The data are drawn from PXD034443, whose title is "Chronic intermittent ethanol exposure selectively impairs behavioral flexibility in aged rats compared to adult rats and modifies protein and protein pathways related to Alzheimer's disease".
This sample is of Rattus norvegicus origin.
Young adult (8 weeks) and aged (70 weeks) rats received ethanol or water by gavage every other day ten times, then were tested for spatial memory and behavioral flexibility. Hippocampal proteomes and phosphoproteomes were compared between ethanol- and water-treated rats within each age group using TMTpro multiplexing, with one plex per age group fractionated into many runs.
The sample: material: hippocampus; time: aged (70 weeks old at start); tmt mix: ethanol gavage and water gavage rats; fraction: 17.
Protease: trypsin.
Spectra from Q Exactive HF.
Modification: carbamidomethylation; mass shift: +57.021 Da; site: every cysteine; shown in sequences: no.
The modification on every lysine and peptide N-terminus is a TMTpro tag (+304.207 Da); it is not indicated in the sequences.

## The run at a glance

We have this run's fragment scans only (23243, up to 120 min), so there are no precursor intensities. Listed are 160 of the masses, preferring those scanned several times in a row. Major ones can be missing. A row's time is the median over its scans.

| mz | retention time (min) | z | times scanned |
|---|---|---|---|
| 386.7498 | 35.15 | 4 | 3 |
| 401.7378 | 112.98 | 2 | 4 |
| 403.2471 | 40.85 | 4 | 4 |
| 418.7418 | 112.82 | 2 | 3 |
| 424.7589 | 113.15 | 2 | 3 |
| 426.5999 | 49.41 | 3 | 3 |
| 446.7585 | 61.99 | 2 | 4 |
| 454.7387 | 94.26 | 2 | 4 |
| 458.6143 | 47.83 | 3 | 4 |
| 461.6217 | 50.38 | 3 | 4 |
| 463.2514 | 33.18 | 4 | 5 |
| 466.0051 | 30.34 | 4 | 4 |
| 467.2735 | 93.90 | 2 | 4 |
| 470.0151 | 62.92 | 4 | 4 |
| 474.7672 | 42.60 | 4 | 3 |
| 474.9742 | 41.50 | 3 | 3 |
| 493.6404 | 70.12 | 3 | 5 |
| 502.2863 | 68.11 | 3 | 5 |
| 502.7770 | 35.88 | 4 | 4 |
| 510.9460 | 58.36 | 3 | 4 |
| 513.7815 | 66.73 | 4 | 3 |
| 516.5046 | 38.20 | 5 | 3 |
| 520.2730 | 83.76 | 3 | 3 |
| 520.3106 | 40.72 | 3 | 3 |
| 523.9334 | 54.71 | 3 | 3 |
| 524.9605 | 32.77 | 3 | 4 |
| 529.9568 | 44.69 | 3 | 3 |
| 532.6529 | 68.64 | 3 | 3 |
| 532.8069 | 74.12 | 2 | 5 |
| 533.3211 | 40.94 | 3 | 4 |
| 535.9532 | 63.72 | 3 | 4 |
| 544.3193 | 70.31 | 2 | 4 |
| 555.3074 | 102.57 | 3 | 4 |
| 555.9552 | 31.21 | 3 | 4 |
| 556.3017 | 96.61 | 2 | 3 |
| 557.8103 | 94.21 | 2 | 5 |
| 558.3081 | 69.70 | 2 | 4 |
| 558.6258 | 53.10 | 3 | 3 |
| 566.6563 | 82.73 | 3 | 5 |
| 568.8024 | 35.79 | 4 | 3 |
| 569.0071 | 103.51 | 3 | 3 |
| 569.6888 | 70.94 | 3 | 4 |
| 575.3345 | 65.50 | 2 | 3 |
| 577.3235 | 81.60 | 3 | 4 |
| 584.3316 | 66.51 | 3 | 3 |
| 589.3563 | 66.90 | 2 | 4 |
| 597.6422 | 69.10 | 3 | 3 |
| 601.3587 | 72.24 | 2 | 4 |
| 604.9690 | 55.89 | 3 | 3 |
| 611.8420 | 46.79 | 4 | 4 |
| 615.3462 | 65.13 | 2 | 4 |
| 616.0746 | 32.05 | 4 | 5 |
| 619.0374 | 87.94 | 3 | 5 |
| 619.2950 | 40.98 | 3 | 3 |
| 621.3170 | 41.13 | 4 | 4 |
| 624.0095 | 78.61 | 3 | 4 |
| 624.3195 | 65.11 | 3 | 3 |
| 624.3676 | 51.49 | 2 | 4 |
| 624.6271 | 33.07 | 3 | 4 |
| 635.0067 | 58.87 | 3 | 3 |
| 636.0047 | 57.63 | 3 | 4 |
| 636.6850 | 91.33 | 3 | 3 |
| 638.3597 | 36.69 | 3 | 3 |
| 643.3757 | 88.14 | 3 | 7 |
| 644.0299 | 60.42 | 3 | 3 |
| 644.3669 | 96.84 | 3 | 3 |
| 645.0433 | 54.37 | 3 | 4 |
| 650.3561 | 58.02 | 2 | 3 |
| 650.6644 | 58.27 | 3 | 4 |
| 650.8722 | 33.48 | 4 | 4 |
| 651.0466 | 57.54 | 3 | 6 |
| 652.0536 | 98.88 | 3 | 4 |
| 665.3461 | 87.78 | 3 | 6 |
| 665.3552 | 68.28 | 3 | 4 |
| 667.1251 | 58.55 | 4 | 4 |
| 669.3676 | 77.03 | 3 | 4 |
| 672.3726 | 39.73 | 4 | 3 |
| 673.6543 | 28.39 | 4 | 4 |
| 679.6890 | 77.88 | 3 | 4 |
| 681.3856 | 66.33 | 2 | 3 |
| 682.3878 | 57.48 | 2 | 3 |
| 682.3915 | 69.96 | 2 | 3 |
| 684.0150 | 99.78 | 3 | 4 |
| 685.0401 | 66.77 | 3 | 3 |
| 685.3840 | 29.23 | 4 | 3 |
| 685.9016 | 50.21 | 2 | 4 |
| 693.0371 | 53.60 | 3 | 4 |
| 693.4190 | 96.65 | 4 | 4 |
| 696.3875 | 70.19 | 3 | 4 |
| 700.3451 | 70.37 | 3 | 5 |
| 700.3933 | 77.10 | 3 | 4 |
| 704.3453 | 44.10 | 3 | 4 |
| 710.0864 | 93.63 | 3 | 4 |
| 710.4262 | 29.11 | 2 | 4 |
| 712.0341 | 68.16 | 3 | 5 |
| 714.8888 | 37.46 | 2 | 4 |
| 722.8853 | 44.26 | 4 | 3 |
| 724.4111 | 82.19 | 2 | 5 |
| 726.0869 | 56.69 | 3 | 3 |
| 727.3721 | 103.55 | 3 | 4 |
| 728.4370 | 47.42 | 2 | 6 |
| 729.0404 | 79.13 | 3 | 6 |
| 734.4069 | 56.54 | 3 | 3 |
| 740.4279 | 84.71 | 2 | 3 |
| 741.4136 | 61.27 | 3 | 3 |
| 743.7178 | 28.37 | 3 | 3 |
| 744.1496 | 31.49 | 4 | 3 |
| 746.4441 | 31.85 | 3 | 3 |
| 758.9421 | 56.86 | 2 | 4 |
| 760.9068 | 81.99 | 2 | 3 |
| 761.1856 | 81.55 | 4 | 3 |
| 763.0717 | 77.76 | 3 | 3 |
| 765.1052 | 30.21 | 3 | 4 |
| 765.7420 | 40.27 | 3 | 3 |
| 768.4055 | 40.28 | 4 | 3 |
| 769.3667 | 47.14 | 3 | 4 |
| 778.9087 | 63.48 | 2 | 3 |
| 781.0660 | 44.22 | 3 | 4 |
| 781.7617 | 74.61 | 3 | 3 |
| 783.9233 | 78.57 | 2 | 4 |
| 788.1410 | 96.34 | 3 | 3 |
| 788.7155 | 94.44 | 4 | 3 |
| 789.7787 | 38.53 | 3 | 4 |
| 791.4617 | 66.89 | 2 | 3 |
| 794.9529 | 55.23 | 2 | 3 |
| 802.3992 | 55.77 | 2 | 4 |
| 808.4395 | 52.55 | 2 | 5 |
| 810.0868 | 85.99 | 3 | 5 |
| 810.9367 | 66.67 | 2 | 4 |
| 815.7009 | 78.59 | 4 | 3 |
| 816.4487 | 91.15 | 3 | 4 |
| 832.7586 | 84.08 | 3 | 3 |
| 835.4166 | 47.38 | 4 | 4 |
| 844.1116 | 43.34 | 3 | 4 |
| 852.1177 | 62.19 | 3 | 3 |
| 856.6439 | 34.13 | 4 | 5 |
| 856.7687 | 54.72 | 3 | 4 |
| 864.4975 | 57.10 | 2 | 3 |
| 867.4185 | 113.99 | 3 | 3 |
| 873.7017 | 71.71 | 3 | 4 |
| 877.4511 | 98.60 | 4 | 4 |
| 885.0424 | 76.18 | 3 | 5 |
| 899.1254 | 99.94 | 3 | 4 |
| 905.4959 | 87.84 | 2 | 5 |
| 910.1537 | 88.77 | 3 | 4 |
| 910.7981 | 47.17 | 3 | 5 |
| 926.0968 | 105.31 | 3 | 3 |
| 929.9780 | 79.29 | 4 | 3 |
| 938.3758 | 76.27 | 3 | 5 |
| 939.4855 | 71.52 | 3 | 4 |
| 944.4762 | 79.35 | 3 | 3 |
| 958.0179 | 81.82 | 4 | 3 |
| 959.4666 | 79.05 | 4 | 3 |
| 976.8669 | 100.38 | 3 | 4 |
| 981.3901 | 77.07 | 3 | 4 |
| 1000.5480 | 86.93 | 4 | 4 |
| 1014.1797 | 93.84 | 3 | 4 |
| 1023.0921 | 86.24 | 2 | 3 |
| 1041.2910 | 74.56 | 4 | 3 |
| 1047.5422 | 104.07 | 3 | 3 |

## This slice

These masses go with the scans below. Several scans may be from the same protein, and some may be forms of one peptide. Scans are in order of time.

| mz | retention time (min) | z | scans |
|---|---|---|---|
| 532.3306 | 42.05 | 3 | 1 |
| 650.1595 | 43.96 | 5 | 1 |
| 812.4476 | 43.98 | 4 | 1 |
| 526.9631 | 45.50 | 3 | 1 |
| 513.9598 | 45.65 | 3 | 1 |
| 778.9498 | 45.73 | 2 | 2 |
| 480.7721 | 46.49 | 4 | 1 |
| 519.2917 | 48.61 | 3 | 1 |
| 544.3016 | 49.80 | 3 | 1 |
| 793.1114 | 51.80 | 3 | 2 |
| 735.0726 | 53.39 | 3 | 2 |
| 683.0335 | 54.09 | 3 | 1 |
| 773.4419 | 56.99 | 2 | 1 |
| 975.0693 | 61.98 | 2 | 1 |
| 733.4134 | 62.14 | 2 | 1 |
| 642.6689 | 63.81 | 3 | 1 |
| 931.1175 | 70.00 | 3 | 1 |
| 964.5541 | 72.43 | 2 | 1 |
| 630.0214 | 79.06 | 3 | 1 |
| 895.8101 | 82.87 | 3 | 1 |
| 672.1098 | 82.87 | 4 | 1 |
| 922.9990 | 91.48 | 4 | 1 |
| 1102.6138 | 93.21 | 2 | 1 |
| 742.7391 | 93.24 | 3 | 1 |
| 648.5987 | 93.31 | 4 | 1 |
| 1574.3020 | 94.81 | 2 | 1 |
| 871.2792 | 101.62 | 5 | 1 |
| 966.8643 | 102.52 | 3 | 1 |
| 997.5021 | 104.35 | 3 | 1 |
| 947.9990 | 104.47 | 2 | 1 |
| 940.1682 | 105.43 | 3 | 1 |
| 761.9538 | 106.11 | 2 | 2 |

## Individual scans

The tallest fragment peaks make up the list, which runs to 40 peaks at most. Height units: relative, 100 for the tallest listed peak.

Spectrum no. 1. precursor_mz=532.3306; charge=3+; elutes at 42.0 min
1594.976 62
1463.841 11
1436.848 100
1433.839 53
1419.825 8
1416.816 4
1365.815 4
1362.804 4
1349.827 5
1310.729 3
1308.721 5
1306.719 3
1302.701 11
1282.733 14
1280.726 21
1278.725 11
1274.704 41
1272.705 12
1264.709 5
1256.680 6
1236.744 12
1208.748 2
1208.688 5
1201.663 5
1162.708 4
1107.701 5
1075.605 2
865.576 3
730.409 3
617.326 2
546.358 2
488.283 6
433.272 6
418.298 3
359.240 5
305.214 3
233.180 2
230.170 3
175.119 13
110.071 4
What it could be:
  QKIEELAR, fairly confident, 85%
Ions assigned: 175.12 is y1, 305.21 is whole tag, 359.24 is y3, 433.27 is b1, 488.28 is y4, 617.33 is y5, 730.41 is y6, 865.58 is b2, 1107.70 is b4, 1162.71 is y7, 1208.75 is a5, 1236.74 is b5, 1349.83 is b6, 1594.98 is precursor

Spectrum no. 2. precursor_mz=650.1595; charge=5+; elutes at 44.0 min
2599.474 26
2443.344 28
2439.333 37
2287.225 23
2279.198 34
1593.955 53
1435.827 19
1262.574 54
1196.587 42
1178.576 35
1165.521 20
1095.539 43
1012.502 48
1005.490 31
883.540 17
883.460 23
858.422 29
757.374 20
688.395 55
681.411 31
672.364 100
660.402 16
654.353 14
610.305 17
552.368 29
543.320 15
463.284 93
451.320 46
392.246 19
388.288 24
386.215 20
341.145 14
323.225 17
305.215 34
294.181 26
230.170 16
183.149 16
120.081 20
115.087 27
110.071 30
What it could be:
  HTEPNETTPLTEPEKGPVETK, fairly confident, 90%
Ions assigned: 110.07 is immonium H, 305.22 is whole tag, 341.15 is int EPN, 451.32 is y1, 543.32 is b2, 552.37 is y2, 654.35 is b3-H2O, 672.36 is b3, 681.41 is y3, 883.46 is b5, 1012.50 is b6, 1095.54 is b7-H2O, 1196.59 is b8-H2O

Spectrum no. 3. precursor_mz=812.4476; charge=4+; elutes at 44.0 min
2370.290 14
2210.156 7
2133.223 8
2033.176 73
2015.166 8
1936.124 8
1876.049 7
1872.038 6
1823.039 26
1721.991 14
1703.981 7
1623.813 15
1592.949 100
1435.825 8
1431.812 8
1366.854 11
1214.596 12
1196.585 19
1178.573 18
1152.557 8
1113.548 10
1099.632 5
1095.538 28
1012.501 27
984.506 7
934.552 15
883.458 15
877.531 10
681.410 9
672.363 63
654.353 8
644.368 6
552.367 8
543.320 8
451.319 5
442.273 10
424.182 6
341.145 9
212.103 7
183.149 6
Same neutral mass as scan 2, in a different charge state and at about the same time. Shared peaks include scan 2's b2, b3, b5, b6, y1, y2 and y3.
What it could be:
  HTEPNETTPLTEPEKGPVETK, confident, 99%
Ions assigned: 212.10 is int PN, 341.15 is int EPN, 442.27 is b1, 451.32 is y1, 543.32 is b2, 552.37 is y2, 644.37 is a3, 654.35 is b3-H2O, 672.36 is b3, 681.41 is y3, 877.53 is y5, 883.46 is b5, 934.55 is y6, 984.51 is a6, 1012.50 is b6, 1095.54 is b7-H2O, 1113.55 is b7, 1196.59 is b8-H2O, 1214.60 is b8, 1366.85 is y7, 1592.95 is y9, 1703.98 is y10-H2O, 1721.99 is y10, 1823.04 is y11, 1936.12 is y12, 2015.17 is y13-H2O, 2033.18 is y13

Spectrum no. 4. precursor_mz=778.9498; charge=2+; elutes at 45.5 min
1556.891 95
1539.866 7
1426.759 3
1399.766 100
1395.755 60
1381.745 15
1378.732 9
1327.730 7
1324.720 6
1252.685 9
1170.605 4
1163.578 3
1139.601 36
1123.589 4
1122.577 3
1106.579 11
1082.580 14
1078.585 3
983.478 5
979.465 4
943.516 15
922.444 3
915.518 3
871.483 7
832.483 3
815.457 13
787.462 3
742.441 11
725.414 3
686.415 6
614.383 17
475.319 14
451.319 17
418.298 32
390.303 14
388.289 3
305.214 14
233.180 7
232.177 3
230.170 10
What it could be:
  LGPNEQYK, confident, 99%
Ions assigned: 305.21 is whole tag, 390.30 is a1, 418.30 is b1, 451.32 is y1, 475.32 is b2, 614.38 is y2, 686.42 is b4, 725.41 is y3-NH3, 742.44 is y3, 787.46 is a5, 815.46 is b5, 871.48 is y4, 915.52 is a6, 943.52 is b6, 1078.59 is a7, 1082.58 is y6, 1106.58 is b7, 1122.58 is y7-NH3, 1123.59 is y7-NH3 M+1, 1139.60 is y7, 1556.89 is precursor

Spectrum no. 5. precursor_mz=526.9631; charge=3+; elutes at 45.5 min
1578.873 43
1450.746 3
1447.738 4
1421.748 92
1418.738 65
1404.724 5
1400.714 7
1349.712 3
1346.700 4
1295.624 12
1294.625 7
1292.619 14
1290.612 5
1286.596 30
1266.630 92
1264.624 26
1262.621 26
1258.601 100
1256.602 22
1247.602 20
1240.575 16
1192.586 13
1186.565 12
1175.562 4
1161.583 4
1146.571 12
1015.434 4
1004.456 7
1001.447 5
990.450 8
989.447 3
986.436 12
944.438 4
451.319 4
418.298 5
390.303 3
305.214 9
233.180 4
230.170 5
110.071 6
What it could be: no reliable match

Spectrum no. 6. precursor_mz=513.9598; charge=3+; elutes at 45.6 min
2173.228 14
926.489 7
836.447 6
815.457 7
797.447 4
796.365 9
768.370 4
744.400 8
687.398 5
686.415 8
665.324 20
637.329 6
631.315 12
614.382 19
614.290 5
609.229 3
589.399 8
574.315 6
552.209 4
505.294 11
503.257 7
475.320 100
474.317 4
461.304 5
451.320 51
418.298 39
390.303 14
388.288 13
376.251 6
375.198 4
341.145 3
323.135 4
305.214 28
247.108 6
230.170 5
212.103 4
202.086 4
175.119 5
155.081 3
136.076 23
Against scan 4, this peptide measures about 17.03 Da lighter. Shared peaks include scan 4's b1, b2, b4, b5, y1 and y2. Shifted by that mass: scan 4's b6 to 926.49.
What it could be:
  LGPNEQ(-nh3)YK, leaning, 75%
Ions assigned: 136.08 is immonium Y, 155.08 is int GP, 212.10 is int PN, 305.21 is whole tag, 323.14 is int PNE-H2O, 341.15 is int PNE, 390.30 is a1, 418.30 is b1, 451.32 is y1, 475.32 is b2, 614.38 is y2, 686.42 is b4, 797.45 is b5-H2O, 815.46 is b5, 836.45 is y4-H2O, 926.49 is b6

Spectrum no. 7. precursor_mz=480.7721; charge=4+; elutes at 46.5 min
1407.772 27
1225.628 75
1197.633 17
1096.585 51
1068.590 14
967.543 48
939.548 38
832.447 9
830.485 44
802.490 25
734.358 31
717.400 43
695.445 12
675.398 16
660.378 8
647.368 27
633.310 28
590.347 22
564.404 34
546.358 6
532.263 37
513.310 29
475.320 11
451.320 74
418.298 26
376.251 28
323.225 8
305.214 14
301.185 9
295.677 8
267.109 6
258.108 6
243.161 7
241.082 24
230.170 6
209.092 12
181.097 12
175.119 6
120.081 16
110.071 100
What it could be:
  AHFGIHEEMLK, confident, 99%
Ions assigned: 110.07 is immonium H, 120.08 is immonium F, 267.11 is int HE, 305.21 is whole tag, 376.25 is b1, 451.32 is y1, 513.31 is b2, 564.40 is y2, 660.38 is b3, 695.45 is y3, 717.40 is b4, 802.49 is a5, 830.49 is b5, 939.55 is a6, 967.54 is b6, 1068.59 is a7, 1096.59 is b7, 1197.63 is a8, 1225.63 is b8, 1407.77 is y9

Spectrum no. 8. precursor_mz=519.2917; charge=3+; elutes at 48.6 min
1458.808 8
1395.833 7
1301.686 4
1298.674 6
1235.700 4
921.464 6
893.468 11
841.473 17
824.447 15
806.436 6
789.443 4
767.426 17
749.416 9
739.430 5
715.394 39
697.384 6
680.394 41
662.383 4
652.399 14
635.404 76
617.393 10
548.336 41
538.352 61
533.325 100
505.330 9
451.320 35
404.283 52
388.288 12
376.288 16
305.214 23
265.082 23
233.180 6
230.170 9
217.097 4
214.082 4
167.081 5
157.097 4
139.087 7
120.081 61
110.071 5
What it could be:
  VEFSGN(-nh3)PSK, fairly confident, 90%
Ions assigned: 120.08 is immonium F, 305.21 is whole tag, 376.29 is a1, 404.28 is b1, 451.32 is y1, 505.33 is a2, 533.33 is b2, 538.35 is y2, 617.39 is y3-H2O, 635.40 is y3, 652.40 is a3, 662.38 is b3-H2O, 680.39 is b3, 715.39 is y4-NH3, 739.43 is a4, 749.42 is b4-H2O, 767.43 is b4, 789.44 is y5, 806.44 is b5-H2O, 824.45 is b5, 893.47 is a6, 921.46 is b6

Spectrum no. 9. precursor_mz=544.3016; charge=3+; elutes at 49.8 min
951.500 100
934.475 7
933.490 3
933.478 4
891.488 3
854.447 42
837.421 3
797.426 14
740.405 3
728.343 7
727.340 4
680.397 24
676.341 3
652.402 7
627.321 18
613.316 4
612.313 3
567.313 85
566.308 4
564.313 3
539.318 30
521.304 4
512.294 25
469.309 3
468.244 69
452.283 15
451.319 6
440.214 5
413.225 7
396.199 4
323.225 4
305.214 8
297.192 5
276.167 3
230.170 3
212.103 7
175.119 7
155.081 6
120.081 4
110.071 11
What it could be: none found

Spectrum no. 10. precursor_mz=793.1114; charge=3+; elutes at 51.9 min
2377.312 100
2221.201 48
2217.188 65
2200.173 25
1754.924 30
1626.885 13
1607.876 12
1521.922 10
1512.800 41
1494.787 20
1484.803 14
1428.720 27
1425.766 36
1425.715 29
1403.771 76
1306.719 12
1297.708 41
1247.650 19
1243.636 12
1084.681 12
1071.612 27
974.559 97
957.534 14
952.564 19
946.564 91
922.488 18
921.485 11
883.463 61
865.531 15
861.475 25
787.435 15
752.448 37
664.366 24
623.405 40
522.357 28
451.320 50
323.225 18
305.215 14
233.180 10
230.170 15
What it could be:
  DREVGIPPEQSLETAK, confident, 99%
Ions assigned: 305.22 is whole tag, 451.32 is y1, 522.36 is y2, 623.41 is y3, 752.45 is y4, 787.44 is y12 2+, 861.48 is b5, 865.53 is y5, 946.56 is a6, 952.56 is y6, 957.53 is b6-NH3, 974.56 is b6, 1071.61 is b7, 1297.71 is b9, 1306.72 is y9, 1403.77 is y10, 1425.77 is b10, 1484.80 is a11, 1494.79 is b11-H2O, 1512.80 is b11, 1607.88 is b12-H2O, 1754.92 is b13, 2377.31 is precursor

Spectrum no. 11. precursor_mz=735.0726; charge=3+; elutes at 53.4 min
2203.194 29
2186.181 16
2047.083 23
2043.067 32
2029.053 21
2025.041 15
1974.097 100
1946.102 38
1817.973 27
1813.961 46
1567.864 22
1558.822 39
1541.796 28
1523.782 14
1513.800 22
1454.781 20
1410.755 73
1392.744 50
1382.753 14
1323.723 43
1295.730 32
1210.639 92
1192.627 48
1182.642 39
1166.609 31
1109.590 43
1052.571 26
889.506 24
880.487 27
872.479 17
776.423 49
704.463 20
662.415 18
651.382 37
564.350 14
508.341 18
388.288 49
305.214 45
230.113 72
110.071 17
What it could be:
  RGEEIYGTISMKPN, confident, 99%
Ions assigned: 230.11 is y2, 305.21 is whole tag, 564.35 is int MK, 651.38 is int SMK, 662.42 is y3, 776.42 is b4, 872.48 is b5-NH3, 880.49 is y5, 889.51 is b5, 1052.57 is b6, 1109.59 is b7, 1182.64 is a8, 1192.63 is b8-H2O, 1210.64 is b8, 1295.73 is a9, 1323.72 is b9, 1382.75 is a10, 1392.74 is b10-H2O, 1410.76 is b10, 1513.80 is a11, 1523.78 is b11-H2O, 1541.80 is b11, 1946.10 is a12, 1974.10 is b12, 2203.19 is precursor

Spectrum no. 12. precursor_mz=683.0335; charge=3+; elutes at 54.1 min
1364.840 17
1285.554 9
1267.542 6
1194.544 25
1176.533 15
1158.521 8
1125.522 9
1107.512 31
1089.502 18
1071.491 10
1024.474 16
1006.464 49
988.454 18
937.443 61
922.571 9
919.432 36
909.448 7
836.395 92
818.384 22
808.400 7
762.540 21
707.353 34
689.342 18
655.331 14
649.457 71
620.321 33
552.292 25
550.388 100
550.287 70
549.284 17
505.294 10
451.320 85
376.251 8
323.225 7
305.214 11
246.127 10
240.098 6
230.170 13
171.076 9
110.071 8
What it could be:
  AEDSETSTCIVVK, confident, 99%
Ions assigned: 305.21 is whole tag, 376.25 is b1, 451.32 is y1, 505.29 is b2, 550.39 is y2, 620.32 is b3, 649.46 is y3, 689.34 is b4-H2O, 707.35 is b4, 762.54 is y4, 808.40 is a5, 818.38 is b5-H2O, 836.40 is b5, 909.45 is a6, 919.43 is b6-H2O, 922.57 is y5, 937.44 is b6, 1006.46 is b7-H2O, 1024.47 is b7, 1107.51 is b8-H2O, 1125.52 is b8, 1267.54 is b9-H2O, 1285.55 is b9

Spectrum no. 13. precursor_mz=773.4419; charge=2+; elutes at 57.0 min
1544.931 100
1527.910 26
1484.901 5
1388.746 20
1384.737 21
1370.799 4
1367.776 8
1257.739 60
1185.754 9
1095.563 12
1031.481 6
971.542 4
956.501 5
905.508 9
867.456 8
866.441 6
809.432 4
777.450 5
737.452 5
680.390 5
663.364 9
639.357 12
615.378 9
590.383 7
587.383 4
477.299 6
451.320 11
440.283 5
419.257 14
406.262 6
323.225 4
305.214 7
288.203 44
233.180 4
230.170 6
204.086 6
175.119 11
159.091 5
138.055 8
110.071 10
What it could be:
  TALFENDK, fairly confident, 90%
Ions assigned: 305.21 is whole tag, 406.26 is b1, 451.32 is y1, 477.30 is b2, 590.38 is b3, 663.36 is y3-NH3, 680.39 is y3, 737.45 is b4, 809.43 is y4, 956.50 is y5, 1095.56 is b7

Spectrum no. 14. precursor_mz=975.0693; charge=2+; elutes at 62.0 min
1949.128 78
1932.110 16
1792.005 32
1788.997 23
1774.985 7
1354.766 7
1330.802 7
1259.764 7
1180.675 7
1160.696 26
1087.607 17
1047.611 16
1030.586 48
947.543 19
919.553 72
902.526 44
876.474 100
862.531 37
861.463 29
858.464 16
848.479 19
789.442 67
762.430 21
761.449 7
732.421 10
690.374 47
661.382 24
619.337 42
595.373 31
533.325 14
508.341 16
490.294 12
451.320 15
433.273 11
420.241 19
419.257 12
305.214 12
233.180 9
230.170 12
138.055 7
What it could be:
  NAEAVLQGPGISGK, confident, 99%
Ions assigned: 305.21 is whole tag, 419.26 is b1, 451.32 is y1, 490.29 is b2, 508.34 is y2, 595.37 is y3, 619.34 is b3, 690.37 is b4, 761.45 is a5, 789.44 is b5, 862.53 is y6, 902.53 is b6, 919.55 is y7, 1030.59 is b7, 1047.61 is y8, 1087.61 is b8, 1160.70 is y9, 1259.76 is y10, 1330.80 is y11, 1354.77 is b11, 1949.13 is precursor

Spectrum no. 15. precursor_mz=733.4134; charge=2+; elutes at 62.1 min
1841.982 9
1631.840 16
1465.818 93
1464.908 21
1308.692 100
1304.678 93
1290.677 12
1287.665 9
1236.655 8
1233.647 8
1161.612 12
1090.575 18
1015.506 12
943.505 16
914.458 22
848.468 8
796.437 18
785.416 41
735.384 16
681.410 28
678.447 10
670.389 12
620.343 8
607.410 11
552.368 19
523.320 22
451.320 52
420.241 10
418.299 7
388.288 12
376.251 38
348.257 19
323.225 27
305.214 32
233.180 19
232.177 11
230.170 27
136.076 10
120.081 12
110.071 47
What it could be:
  AFFDETK, confident, 99%
Ions assigned: 120.08 is immonium F, 305.21 is whole tag, 348.26 is a1, 376.25 is b1, 451.32 is y1, 523.32 is b2, 552.37 is y2, 670.39 is b3, 681.41 is y3, 785.42 is b4, 796.44 is y4, 914.46 is b5, 943.51 is y5, 1015.51 is b6, 1090.58 is y6, 1465.82 is precursor

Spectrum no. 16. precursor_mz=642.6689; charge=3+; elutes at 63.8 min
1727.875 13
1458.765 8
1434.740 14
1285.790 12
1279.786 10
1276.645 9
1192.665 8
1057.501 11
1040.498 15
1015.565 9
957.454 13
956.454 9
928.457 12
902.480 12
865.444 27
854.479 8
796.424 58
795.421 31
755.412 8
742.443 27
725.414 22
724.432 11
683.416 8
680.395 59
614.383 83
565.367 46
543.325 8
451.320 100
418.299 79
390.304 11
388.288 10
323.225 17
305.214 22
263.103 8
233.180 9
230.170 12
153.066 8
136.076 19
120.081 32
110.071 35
What it could be:
  LFDDCTQQYK, confident, 99%
Ions assigned: 120.08 is immonium F, 136.08 is immonium Y, 263.10 is int FD, 305.21 is whole tag, 390.30 is a1, 418.30 is b1, 451.32 is y1, 565.37 is b2, 614.38 is y2, 680.40 is b3, 724.43 is y3-H2O, 725.41 is y3-NH3, 742.44 is y3, 795.42 is b4

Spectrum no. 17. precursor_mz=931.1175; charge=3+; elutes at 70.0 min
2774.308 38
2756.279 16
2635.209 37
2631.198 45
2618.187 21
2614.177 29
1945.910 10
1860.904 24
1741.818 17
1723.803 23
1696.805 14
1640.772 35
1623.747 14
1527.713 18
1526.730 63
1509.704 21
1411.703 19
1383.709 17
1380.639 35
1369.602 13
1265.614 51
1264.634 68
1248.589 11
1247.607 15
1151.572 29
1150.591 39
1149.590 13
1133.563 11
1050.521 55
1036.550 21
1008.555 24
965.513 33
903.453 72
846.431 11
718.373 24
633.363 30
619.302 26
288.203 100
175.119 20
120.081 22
What it could be:
  RGDFANANNFDNTFGQVSEDLR, confident, 99%
Ions assigned: 120.08 is immonium F, 175.12 is y1, 288.20 is y2, 619.30 is y5, 633.36 is b3, 718.37 is y6, 846.43 is y7, 903.45 is y8, 965.51 is b6, 1008.56 is a7, 1036.55 is b7, 1050.52 is y9, 1133.56 is b8-NH3, 1150.59 is b8, 1151.57 is y10, 1247.61 is b9-NH3, 1248.59 is y11-NH3, 1264.63 is b9, 1265.61 is y11, 1380.64 is y12, 1383.71 is a10, 1411.70 is b10, 1509.70 is b11-NH3, 1526.73 is b11, 1527.71 is y13, 1623.75 is b12-NH3, 1640.77 is b12, 1723.80 is b13-H2O, 1741.82 is b13, 1945.91 is b15

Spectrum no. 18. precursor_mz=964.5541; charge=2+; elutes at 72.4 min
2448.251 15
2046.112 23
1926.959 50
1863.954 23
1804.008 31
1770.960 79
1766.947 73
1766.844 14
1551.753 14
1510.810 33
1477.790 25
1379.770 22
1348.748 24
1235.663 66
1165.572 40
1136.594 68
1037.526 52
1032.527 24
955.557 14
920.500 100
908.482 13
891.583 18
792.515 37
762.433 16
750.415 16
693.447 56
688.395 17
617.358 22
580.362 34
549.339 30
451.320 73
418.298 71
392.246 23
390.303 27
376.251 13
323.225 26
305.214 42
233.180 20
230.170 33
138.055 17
What it could be:
  IMGGSGTEVVLEK, confident, 99%
Ions assigned: 305.21 is whole tag, 390.30 is a1, 418.30 is b1, 451.32 is y1, 549.34 is b2, 580.36 is y2, 693.45 is y3, 750.42 is b5, 792.52 is y4, 891.58 is y5, 908.48 is b7, 955.56 is precursor-H2O 2+, 1037.53 is b8, 1136.59 is b9, 1235.66 is b10, 1348.75 is b11, 1379.77 is y11, 1477.79 is b12, 1510.81 is y12

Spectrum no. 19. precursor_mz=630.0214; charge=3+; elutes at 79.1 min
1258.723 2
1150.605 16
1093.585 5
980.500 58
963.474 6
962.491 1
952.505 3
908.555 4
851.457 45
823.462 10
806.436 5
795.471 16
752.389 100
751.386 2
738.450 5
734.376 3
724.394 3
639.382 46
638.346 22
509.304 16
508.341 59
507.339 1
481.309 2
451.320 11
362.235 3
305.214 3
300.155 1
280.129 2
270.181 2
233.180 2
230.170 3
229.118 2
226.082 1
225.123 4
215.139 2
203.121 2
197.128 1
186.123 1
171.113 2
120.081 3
What it could be:
  GFENVELGVMGK, confident, 99%
Ions assigned: 120.08 is immonium F, 171.11 is int LG, 229.12 is int VE, 270.18 is int LGV, 300.16 is int ELG, 305.21 is whole tag, 362.24 is b1, 451.32 is y1, 481.31 is a2, 508.34 is y2, 509.30 is b2, 638.35 is b3, 639.38 is y3, 724.39 is a4, 734.38 is b4-H2O, 738.45 is y4, 752.39 is b4, 795.47 is y5, 823.46 is a5, 851.46 is b5, 908.56 is y6, 952.51 is a6, 962.49 is b6-H2O, 963.47 is b6-NH3, 980.50 is b6, 1093.59 is b7, 1150.61 is b8

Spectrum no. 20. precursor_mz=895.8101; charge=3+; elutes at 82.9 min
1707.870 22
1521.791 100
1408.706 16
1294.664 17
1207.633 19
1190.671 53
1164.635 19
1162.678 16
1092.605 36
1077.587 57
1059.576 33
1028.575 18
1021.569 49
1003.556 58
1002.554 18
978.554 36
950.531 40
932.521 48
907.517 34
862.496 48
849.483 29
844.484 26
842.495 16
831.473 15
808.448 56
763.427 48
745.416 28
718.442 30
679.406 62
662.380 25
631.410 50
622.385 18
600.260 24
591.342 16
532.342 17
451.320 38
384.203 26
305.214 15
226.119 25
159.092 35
What it could be:
  VGAVSMTAADSNLWAVEGGNK, confident, 99%
Ions assigned: 159.09 is immonium W, 305.21 is whole tag, 451.32 is y1, 532.34 is b3, 622.39 is y3, 631.41 is b4, 662.38 is y4-NH3, 679.41 is y4, 718.44 is b5, 808.45 is y5, 831.47 is b6-H2O, 849.48 is b6, 907.52 is y6, 932.52 is b7-H2O, 950.53 is b7, 978.55 is y7, 1003.56 is b8-H2O, 1021.57 is b8, 1092.61 is b9, 1164.64 is y8, 1207.63 is b10, 1294.66 is b11, 1408.71 is b12, 1521.79 is b13, 1707.87 is b14

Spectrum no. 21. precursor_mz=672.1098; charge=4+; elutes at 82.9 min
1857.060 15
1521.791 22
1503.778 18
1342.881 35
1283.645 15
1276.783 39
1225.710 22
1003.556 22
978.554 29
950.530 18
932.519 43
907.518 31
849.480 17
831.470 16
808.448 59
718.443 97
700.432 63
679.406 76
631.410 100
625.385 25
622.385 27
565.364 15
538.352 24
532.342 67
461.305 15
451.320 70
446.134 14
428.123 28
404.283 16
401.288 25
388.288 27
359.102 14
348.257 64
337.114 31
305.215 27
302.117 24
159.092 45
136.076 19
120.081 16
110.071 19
Same neutral mass as scan 20, in a different charge state and at about the same time. Recurring here: that scan's b7, b13, y1, y3, y4, y5, y6 and y7.
What it could be:
  VGAVSMTAADSNLWAVEGGNK, confident, 99%
Ions assigned: 159.09 is immonium W, 305.22 is whole tag, 404.28 is b1, 451.32 is y1, 461.31 is b2, 532.34 is b3, 565.36 is y2, 622.39 is y3, 631.41 is b4, 679.41 is y4, 700.43 is b5-H2O, 718.44 is b5, 808.45 is y5, 831.47 is b6-H2O, 849.48 is b6, 907.52 is y6, 932.52 is b7-H2O, 950.53 is b7, 978.55 is y7, 1003.56 is b8-H2O, 1503.78 is b13-H2O, 1521.79 is b13

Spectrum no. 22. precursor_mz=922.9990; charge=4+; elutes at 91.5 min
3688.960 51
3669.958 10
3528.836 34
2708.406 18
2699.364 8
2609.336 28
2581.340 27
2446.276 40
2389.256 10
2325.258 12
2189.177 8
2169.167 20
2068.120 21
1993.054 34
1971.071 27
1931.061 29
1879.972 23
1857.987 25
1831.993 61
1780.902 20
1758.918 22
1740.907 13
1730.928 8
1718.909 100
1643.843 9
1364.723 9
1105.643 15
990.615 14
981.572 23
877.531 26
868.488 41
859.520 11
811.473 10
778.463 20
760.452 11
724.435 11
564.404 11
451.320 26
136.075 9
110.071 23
What it could be:
  TLTGTVIDSGDGVTHVIPVAEGYVIGSCIK plus a sodium ion in place of a proton (+21.982 Da), site not determined, fairly confident, 90%
Ions assigned: 110.07 is immonium H, 136.08 is immonium Y, 451.32 is y1, 564.40 is y2, 724.44 is y3, 760.45 is b5-H2O, 778.46 is b5, 811.47 is y4, 859.52 is b6-H2O, 868.49 is y5, 877.53 is b6, 981.57 is y6, 990.62 is b7, 1105.64 is b8, 1364.72 is b11, 1718.91 is y13, 1730.93 is a15, 1740.91 is b15-H2O, 1758.92 is b15, 1831.99 is y14, 1857.99 is b16, 1931.06 is y15, 1971.07 is b17, 2068.12 is b18, 2169.17 is y17, 2325.26 is y19, 2389.26 is b21, 2446.28 is b22, 2581.34 is a23, 2609.34 is b23, 2699.36 is y23, 2708.41 is b24, 3688.96 is precursor

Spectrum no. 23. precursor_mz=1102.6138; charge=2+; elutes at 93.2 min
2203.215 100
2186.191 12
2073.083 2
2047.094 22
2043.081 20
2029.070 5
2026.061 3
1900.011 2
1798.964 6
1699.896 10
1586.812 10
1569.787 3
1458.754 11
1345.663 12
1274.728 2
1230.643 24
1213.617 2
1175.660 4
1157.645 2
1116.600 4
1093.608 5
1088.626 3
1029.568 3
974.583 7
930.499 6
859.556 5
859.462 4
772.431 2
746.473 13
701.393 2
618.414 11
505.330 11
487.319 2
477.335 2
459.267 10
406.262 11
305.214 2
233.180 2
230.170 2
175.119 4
What it could be:
  TVLQIDNSVASALEGINR, confident, 99%
Ions assigned: 175.12 is y1, 305.21 is whole tag, 406.26 is b1, 459.27 is y4, 477.34 is a2, 487.32 is b2-H2O, 505.33 is b2, 618.41 is b3, 701.39 is y6, 746.47 is b4, 772.43 is y7, 859.46 is y8, 859.56 is b5, 930.50 is y9, 974.58 is b6, 1029.57 is y10, 1088.63 is b7, 1093.61 is precursor-H2O 2+, 1116.60 is y11, 1157.65 is b8-H2O, 1175.66 is b8, 1213.62 is y12-NH3, 1230.64 is y12, 1274.73 is b9, 1345.66 is y13, 1458.75 is y14, 1569.79 is y15-NH3, 1586.81 is y15, 1699.90 is y16, 1798.96 is y17

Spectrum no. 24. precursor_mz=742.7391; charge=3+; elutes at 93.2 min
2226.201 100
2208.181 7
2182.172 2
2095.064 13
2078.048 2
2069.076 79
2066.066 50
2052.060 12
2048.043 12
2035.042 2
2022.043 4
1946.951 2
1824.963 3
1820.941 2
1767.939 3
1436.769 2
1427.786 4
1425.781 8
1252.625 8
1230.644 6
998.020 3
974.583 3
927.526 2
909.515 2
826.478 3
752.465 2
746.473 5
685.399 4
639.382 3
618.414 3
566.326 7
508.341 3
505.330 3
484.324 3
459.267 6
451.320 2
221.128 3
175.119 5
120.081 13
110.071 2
What it could be:
  TVLQIDNSVASALEGINR plus a sodium ion in place of a proton (+21.982 Da), site not determined, tentative, 40%
Ions assigned: 175.12 is y1, 459.27 is y4, 505.33 is b2, 618.41 is b3, 746.47 is b4, 1230.64 is y12, 1436.77 is b11-H2O, 1767.94 is b14, 1820.94 is y17, 1824.96 is b15, 2226.20 is precursor

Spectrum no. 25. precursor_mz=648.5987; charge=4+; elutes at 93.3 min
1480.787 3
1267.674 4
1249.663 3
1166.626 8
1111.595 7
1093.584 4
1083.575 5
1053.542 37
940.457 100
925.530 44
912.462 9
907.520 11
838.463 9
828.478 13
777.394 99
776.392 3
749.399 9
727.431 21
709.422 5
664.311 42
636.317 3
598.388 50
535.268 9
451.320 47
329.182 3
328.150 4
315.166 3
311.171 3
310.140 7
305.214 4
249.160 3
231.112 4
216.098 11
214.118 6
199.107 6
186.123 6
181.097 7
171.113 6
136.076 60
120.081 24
What it could be:
  DDELYILTNVGEPTEFK, confident, 99%
Ions assigned: 120.08 is immonium F, 136.08 is immonium Y, 171.11 is int PT-CO, 181.10 is int PT-H2O, 186.12 is int NV-CO, 199.11 is int PT, 214.12 is int NV, 216.10 is int TN, 305.21 is whole tag, 310.14 is int EPT-H2O, 311.17 is int LTN-H2O, 315.17 is int TNV, 328.15 is int EPT, 329.18 is int LTN, 451.32 is y1, 535.27 is b2, 598.39 is y2, 636.32 is a3, 664.31 is b3, 709.42 is y3-H2O, 727.43 is y3, 749.40 is a4, 777.39 is b4, 828.48 is y4, 907.52 is y5-H2O, 912.46 is a5, 925.53 is y5, 940.46 is b5, 1053.54 is b6, 1093.58 is y7-H2O, 1111.60 is y7, 1166.63 is b7, 1249.66 is b8-H2O, 1267.67 is b8, 1480.79 is b10

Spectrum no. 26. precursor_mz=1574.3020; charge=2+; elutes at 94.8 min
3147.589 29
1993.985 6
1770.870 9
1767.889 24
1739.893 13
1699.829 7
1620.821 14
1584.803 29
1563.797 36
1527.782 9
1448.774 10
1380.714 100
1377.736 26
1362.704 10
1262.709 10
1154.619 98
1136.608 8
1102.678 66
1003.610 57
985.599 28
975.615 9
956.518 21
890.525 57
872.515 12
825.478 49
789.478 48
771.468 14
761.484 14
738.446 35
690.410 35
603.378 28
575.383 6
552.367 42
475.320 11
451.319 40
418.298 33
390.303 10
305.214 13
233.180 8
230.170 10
What it could be:
  LGQSVTLVCDADGFPEPTMSWTK, confident, 99%
Ions assigned: 305.21 is whole tag, 390.30 is a1, 418.30 is b1, 451.32 is y1, 475.32 is b2, 552.37 is y2, 575.38 is a3, 603.38 is b3, 690.41 is b4, 738.45 is y3, 761.48 is a5, 771.47 is b5-H2O, 789.48 is b5, 825.48 is y4, 872.52 is b6-H2O, 890.53 is b6, 956.52 is y5, 975.62 is a7, 985.60 is b7-H2O, 1003.61 is b7, 1102.68 is b8, 1136.61 is y7-H2O, 1154.62 is y7, 1262.71 is b9, 1362.70 is y9-H2O, 1377.74 is b10, 1380.71 is y9, 1448.77 is b11, 1527.78 is y10, 1563.80 is b12, 1584.80 is y11, 1620.82 is b13, 1699.83 is y12, 1739.89 is a14, 1767.89 is b14, 1770.87 is y13, 1993.99 is b16, 3147.59 is precursor

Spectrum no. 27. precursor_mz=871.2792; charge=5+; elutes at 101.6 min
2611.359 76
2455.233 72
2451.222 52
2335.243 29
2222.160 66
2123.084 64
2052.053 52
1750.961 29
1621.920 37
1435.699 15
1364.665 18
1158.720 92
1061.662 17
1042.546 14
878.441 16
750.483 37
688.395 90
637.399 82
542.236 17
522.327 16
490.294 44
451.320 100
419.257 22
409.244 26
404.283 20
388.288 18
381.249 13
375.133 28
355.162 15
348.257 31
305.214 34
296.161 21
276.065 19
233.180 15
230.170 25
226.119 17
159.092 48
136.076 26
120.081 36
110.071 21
What it could be:
  NAPTPQEFKEGEDAVIVCDVVSSLPPTIIWK, confident, 99%
Ions assigned: 120.08 is immonium F, 159.09 is immonium W, 226.12 is int PQ, 276.07 is int CD, 296.16 is int PTP, 305.21 is whole tag, 355.16 is int PQE, 375.13 is int VCD, 409.24 is int LPPT, 419.26 is b1, 451.32 is y1, 490.29 is b2, 522.33 is y6-H2O 2+, 637.40 is y2, 688.40 is b4, 750.48 is y3, 1042.55 is b7, 1061.66 is y6, 1158.72 is y7, 1621.92 is b9, 1750.96 is b10, 2052.05 is b13, 2123.08 is b14, 2222.16 is b15, 2335.24 is b16

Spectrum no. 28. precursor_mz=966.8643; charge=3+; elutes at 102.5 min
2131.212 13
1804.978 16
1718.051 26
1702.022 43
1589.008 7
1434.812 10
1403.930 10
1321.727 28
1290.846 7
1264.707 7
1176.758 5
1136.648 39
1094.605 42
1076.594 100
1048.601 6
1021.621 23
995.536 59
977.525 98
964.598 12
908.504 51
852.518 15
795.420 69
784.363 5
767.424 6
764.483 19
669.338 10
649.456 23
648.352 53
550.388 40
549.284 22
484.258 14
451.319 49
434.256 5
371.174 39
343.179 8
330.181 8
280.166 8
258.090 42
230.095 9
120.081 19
What it could be:
  EDVFLSVPCILGQN(deam)GISDVVK, confident, 99%
Ions assigned: 120.08 is immonium F, 230.10 is int PC-CO, 258.09 is int PC, 371.17 is int PCI, 434.26 is b1, 451.32 is y1, 484.26 is int PCIL, 549.28 is b2, 550.39 is y2, 648.35 is b3, 649.46 is y3, 669.34 is int PCILGQ, 764.48 is y4, 767.42 is a4, 795.42 is b4, 908.50 is b5, 964.60 is y6, 977.53 is b6-H2O, 995.54 is b6, 1021.62 is y7, 1076.59 is b7-H2O, 1094.61 is b7, 1136.65 is y8, 1264.71 is y9, 1321.73 is y10, 1434.81 is y11, 1804.98 is y14

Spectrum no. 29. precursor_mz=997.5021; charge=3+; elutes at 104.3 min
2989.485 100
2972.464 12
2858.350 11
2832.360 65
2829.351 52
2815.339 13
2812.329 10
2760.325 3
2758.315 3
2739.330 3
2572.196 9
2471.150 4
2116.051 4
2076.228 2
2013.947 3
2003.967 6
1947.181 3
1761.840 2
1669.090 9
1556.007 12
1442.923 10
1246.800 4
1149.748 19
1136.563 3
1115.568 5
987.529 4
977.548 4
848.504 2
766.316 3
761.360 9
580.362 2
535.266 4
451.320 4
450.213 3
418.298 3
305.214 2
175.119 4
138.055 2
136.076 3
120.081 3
What it could be:
  LTSLEEFMAANNNLELIPESLCR with a sodium ion in place of a proton (+21.982 Da); the site is not settled, tentative, 40%
Ions assigned: 120.08 is immonium F, 175.12 is y1, 305.21 is whole tag, 418.30 is b1, 535.27 is y4, 761.36 is y6, 848.50 is b5, 977.55 is b6, 987.53 is y8, 2003.97 is b15, 2013.95 is y17

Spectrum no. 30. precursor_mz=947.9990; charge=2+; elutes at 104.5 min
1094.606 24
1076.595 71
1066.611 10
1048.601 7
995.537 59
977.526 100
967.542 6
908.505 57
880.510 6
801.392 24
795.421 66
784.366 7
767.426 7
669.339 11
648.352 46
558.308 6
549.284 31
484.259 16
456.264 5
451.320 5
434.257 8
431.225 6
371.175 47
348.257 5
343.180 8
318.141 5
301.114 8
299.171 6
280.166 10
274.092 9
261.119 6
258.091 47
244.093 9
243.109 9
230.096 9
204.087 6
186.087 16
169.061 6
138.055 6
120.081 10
Compared with scan 28, this peptide measures about 1003.59 Da lighter. Shared peaks include that scan's b1, b2, b3, b4, b5, b6 and b7. Moved by the same mass: that scan's y9 to 261.12 (y2 here), y10 to 318.14 (y3 here), y11 to 431.23 (y4 here), y14 to 801.39 (y7 here).
What it could be:
  EDVFLSVPCILGQN, confident, 99%
Ions assigned: 120.08 is immonium F, 186.09 is int GQ, 230.10 is int PC-CO, 243.11 is y2-H2O, 244.09 is y2-NH3, 258.09 is int PC, 261.12 is y2, 299.17 is int LGQ, 301.11 is y3-NH3, 318.14 is y3, 371.18 is int PCI, 431.23 is y4, 434.26 is b1, 484.26 is int PCIL, 549.28 is b2, 648.35 is b3, 669.34 is int PCILGQ, 767.43 is a4, 784.37 is y7-NH3, 795.42 is b4, 801.39 is y7, 880.51 is a5, 908.51 is b5, 967.54 is a6, 977.53 is b6-H2O, 995.54 is b6, 1066.61 is a7, 1076.60 is b7-H2O, 1094.61 is b7

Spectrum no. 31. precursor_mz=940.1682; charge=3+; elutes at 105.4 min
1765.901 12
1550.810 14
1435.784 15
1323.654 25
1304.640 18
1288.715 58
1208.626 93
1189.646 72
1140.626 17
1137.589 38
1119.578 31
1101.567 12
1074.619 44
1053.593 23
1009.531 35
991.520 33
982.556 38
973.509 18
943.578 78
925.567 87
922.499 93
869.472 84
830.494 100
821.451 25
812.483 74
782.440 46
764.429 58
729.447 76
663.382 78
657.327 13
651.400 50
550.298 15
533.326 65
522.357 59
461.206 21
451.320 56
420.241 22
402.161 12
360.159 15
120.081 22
What it could be:
  DIPVTIMDVFDQSALSMEAK, confident, 99%
Ions assigned: 120.08 is immonium F, 360.16 is int IMD, 402.16 is int DQSA, 420.24 is b1, 451.32 is y1, 461.21 is int TIMD, 522.36 is y2, 533.33 is b2, 651.40 is y3, 657.33 is int PVTIMD, 729.45 is b4, 764.43 is y4-H2O, 782.44 is y4, 812.48 is b5-H2O, 830.49 is b5, 869.47 is y5, 925.57 is b6-H2O, 943.58 is b6, 982.56 is y6, 1053.59 is y7, 1074.62 is b7, 1140.63 is y8, 1189.65 is b8, 1288.72 is b9, 1435.78 is b10, 1550.81 is b11, 1765.90 is b13

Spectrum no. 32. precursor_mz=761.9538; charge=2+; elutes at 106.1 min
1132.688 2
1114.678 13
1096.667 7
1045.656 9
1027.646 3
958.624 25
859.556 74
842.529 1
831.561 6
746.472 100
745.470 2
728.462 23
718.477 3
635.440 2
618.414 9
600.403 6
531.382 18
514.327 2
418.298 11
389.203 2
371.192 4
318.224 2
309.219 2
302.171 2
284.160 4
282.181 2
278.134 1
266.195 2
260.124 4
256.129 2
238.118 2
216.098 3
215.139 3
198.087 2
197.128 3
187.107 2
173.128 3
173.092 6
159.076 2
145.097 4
What it could be: no reliable match

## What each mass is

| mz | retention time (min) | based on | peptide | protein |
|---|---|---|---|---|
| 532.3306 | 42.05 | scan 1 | QKIEELAR | Ppp2r5d |
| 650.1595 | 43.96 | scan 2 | HTEPNETTPLTEPEKGPVETK | Ncam1 |
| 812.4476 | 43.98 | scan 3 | HTEPNETTPLTEPEKGPVETK | Ncam1 |
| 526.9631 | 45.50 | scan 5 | no label | - |
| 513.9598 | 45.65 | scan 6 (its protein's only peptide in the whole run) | LGPNEQ(-nh3)YK (uncertain) | Ndufa4, if the peptide is right (rests on one peptide) |
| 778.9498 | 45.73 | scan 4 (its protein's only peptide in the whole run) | LGPNEQYK | Ndufa4 (rests on one peptide) |
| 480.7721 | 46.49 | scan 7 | AHFGIHEEMLK | Prmt8 |
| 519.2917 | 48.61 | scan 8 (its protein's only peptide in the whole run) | VEFSGN(-nh3)PSK | Scn2b (rests on one peptide) |
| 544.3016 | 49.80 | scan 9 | no label | - |
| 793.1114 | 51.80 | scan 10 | DREVGIPPEQSLETAK | Actr3 |
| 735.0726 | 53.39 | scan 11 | RGEEIYGTISMKPN | Prmt8 |
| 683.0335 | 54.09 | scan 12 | AEDSETSTCIVVK | Prepl |
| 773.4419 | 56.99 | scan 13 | TALFENDK | a variant or close relative of Luzp1 |
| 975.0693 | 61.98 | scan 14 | NAEAVLQGPGISGK | Flii |
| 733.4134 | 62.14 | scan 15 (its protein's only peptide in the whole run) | AFFDETK | Itgam (rests on one peptide) |
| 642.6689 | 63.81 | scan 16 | LFDDCTQQYK | Ppp2r5d |
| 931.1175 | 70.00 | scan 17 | RGDFANANNFDNTFGQVSEDLR | Fga |
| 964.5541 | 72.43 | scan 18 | IMGGSGTEVVLEK | Luzp1 |
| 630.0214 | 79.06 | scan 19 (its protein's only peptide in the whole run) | GFENVELGVMGK | Fam177a1 (rests on one peptide) |
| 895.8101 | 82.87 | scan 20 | VGAVSMTAADSNLWAVEGGNK | Pcyox1 |
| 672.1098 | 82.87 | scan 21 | VGAVSMTAADSNLWAVEGGNK | Pcyox1 |
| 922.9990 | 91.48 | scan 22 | TLTGTVIDSGDGVTHVIPVAEGYVIGSCIK and a sodium ion in place of a proton (+21.982 Da), position not fixed by the fragments | Actr3 |
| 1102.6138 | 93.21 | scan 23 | TVLQIDNSVASALEGINR | Tomm34 |
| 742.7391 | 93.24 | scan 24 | TVLQIDNSVASALEGINR with a sodium ion in place of a proton (+21.982 Da); the site is not settled (only a guess) | Tomm34, if the peptide is right |
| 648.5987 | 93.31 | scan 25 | DDELYILTNVGEPTEFK | Prepl |
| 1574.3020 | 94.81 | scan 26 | LGQSVTLVCDADGFPEPTMSWTK | Ncam1 |
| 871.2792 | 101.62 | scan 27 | NAPTPQEFKEGEDAVIVCDVVSSLPPTIIWK | Ncam1 |
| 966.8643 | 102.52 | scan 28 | EDVFLSVPCILGQN(deam)GISDVVK | Ldha |
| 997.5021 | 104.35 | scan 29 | LTSLEEFMAANNNLELIPESLCR plus a sodium ion in place of a proton (+21.982 Da), site not determined (only a guess) | Flii, if the peptide is right |
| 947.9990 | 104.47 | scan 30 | EDVFLSVPCILGQN | Ldha |
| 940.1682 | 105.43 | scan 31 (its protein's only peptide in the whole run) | DIPVTIMDVFDQSALSMEAK | Spg21 (rests on one peptide) |
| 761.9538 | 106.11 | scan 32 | no label | - |

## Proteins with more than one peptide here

- Scans 1 and 16: 2 peptides of Serine/threonine-protein phosphatase 2A 56 kDa regulatory subunit (Ppp2r5d, A0A8I6A6K6). These scans cover residues 549-558 and 576-583 of its 671 residues.
- Scans 2, 3, 26 and 27: 3 peptides of Neural cell adhesion molecule 1 (Ncam1, P13596). These scans cover residues 122-152, 227-249 and 806-826 of its 858 residues.
- Scans 7 and 11: 2 peptides of Protein arginine methyltransferase 8 (Prmt8, A0ABK0M8P3). These scans cover residues 81-91 and 350-363 of its 394 residues.
- Scans 10 and 22: 2 peptides of Actin-related protein 3 (Actr3, Q4V7C7). These scans cover residues 162-191 and 210-225 of its 418 residues.
- Scans 12 and 25: 2 peptides of Prolyl endopeptidase-like (Prepl, Q5HZA6). These scans cover residues 175-187 and 306-322 of its 726 residues.
- Scans 13 and 18: 2 peptides of Leucine zipper protein 1 (Luzp1, Q9ESV1) or of its close relatives.
- Scans 28 and 30: 2 peptides of L-lactate dehydrogenase A chain (Ldha, P04642). These scans cover residues 285-305 of its 332 residues.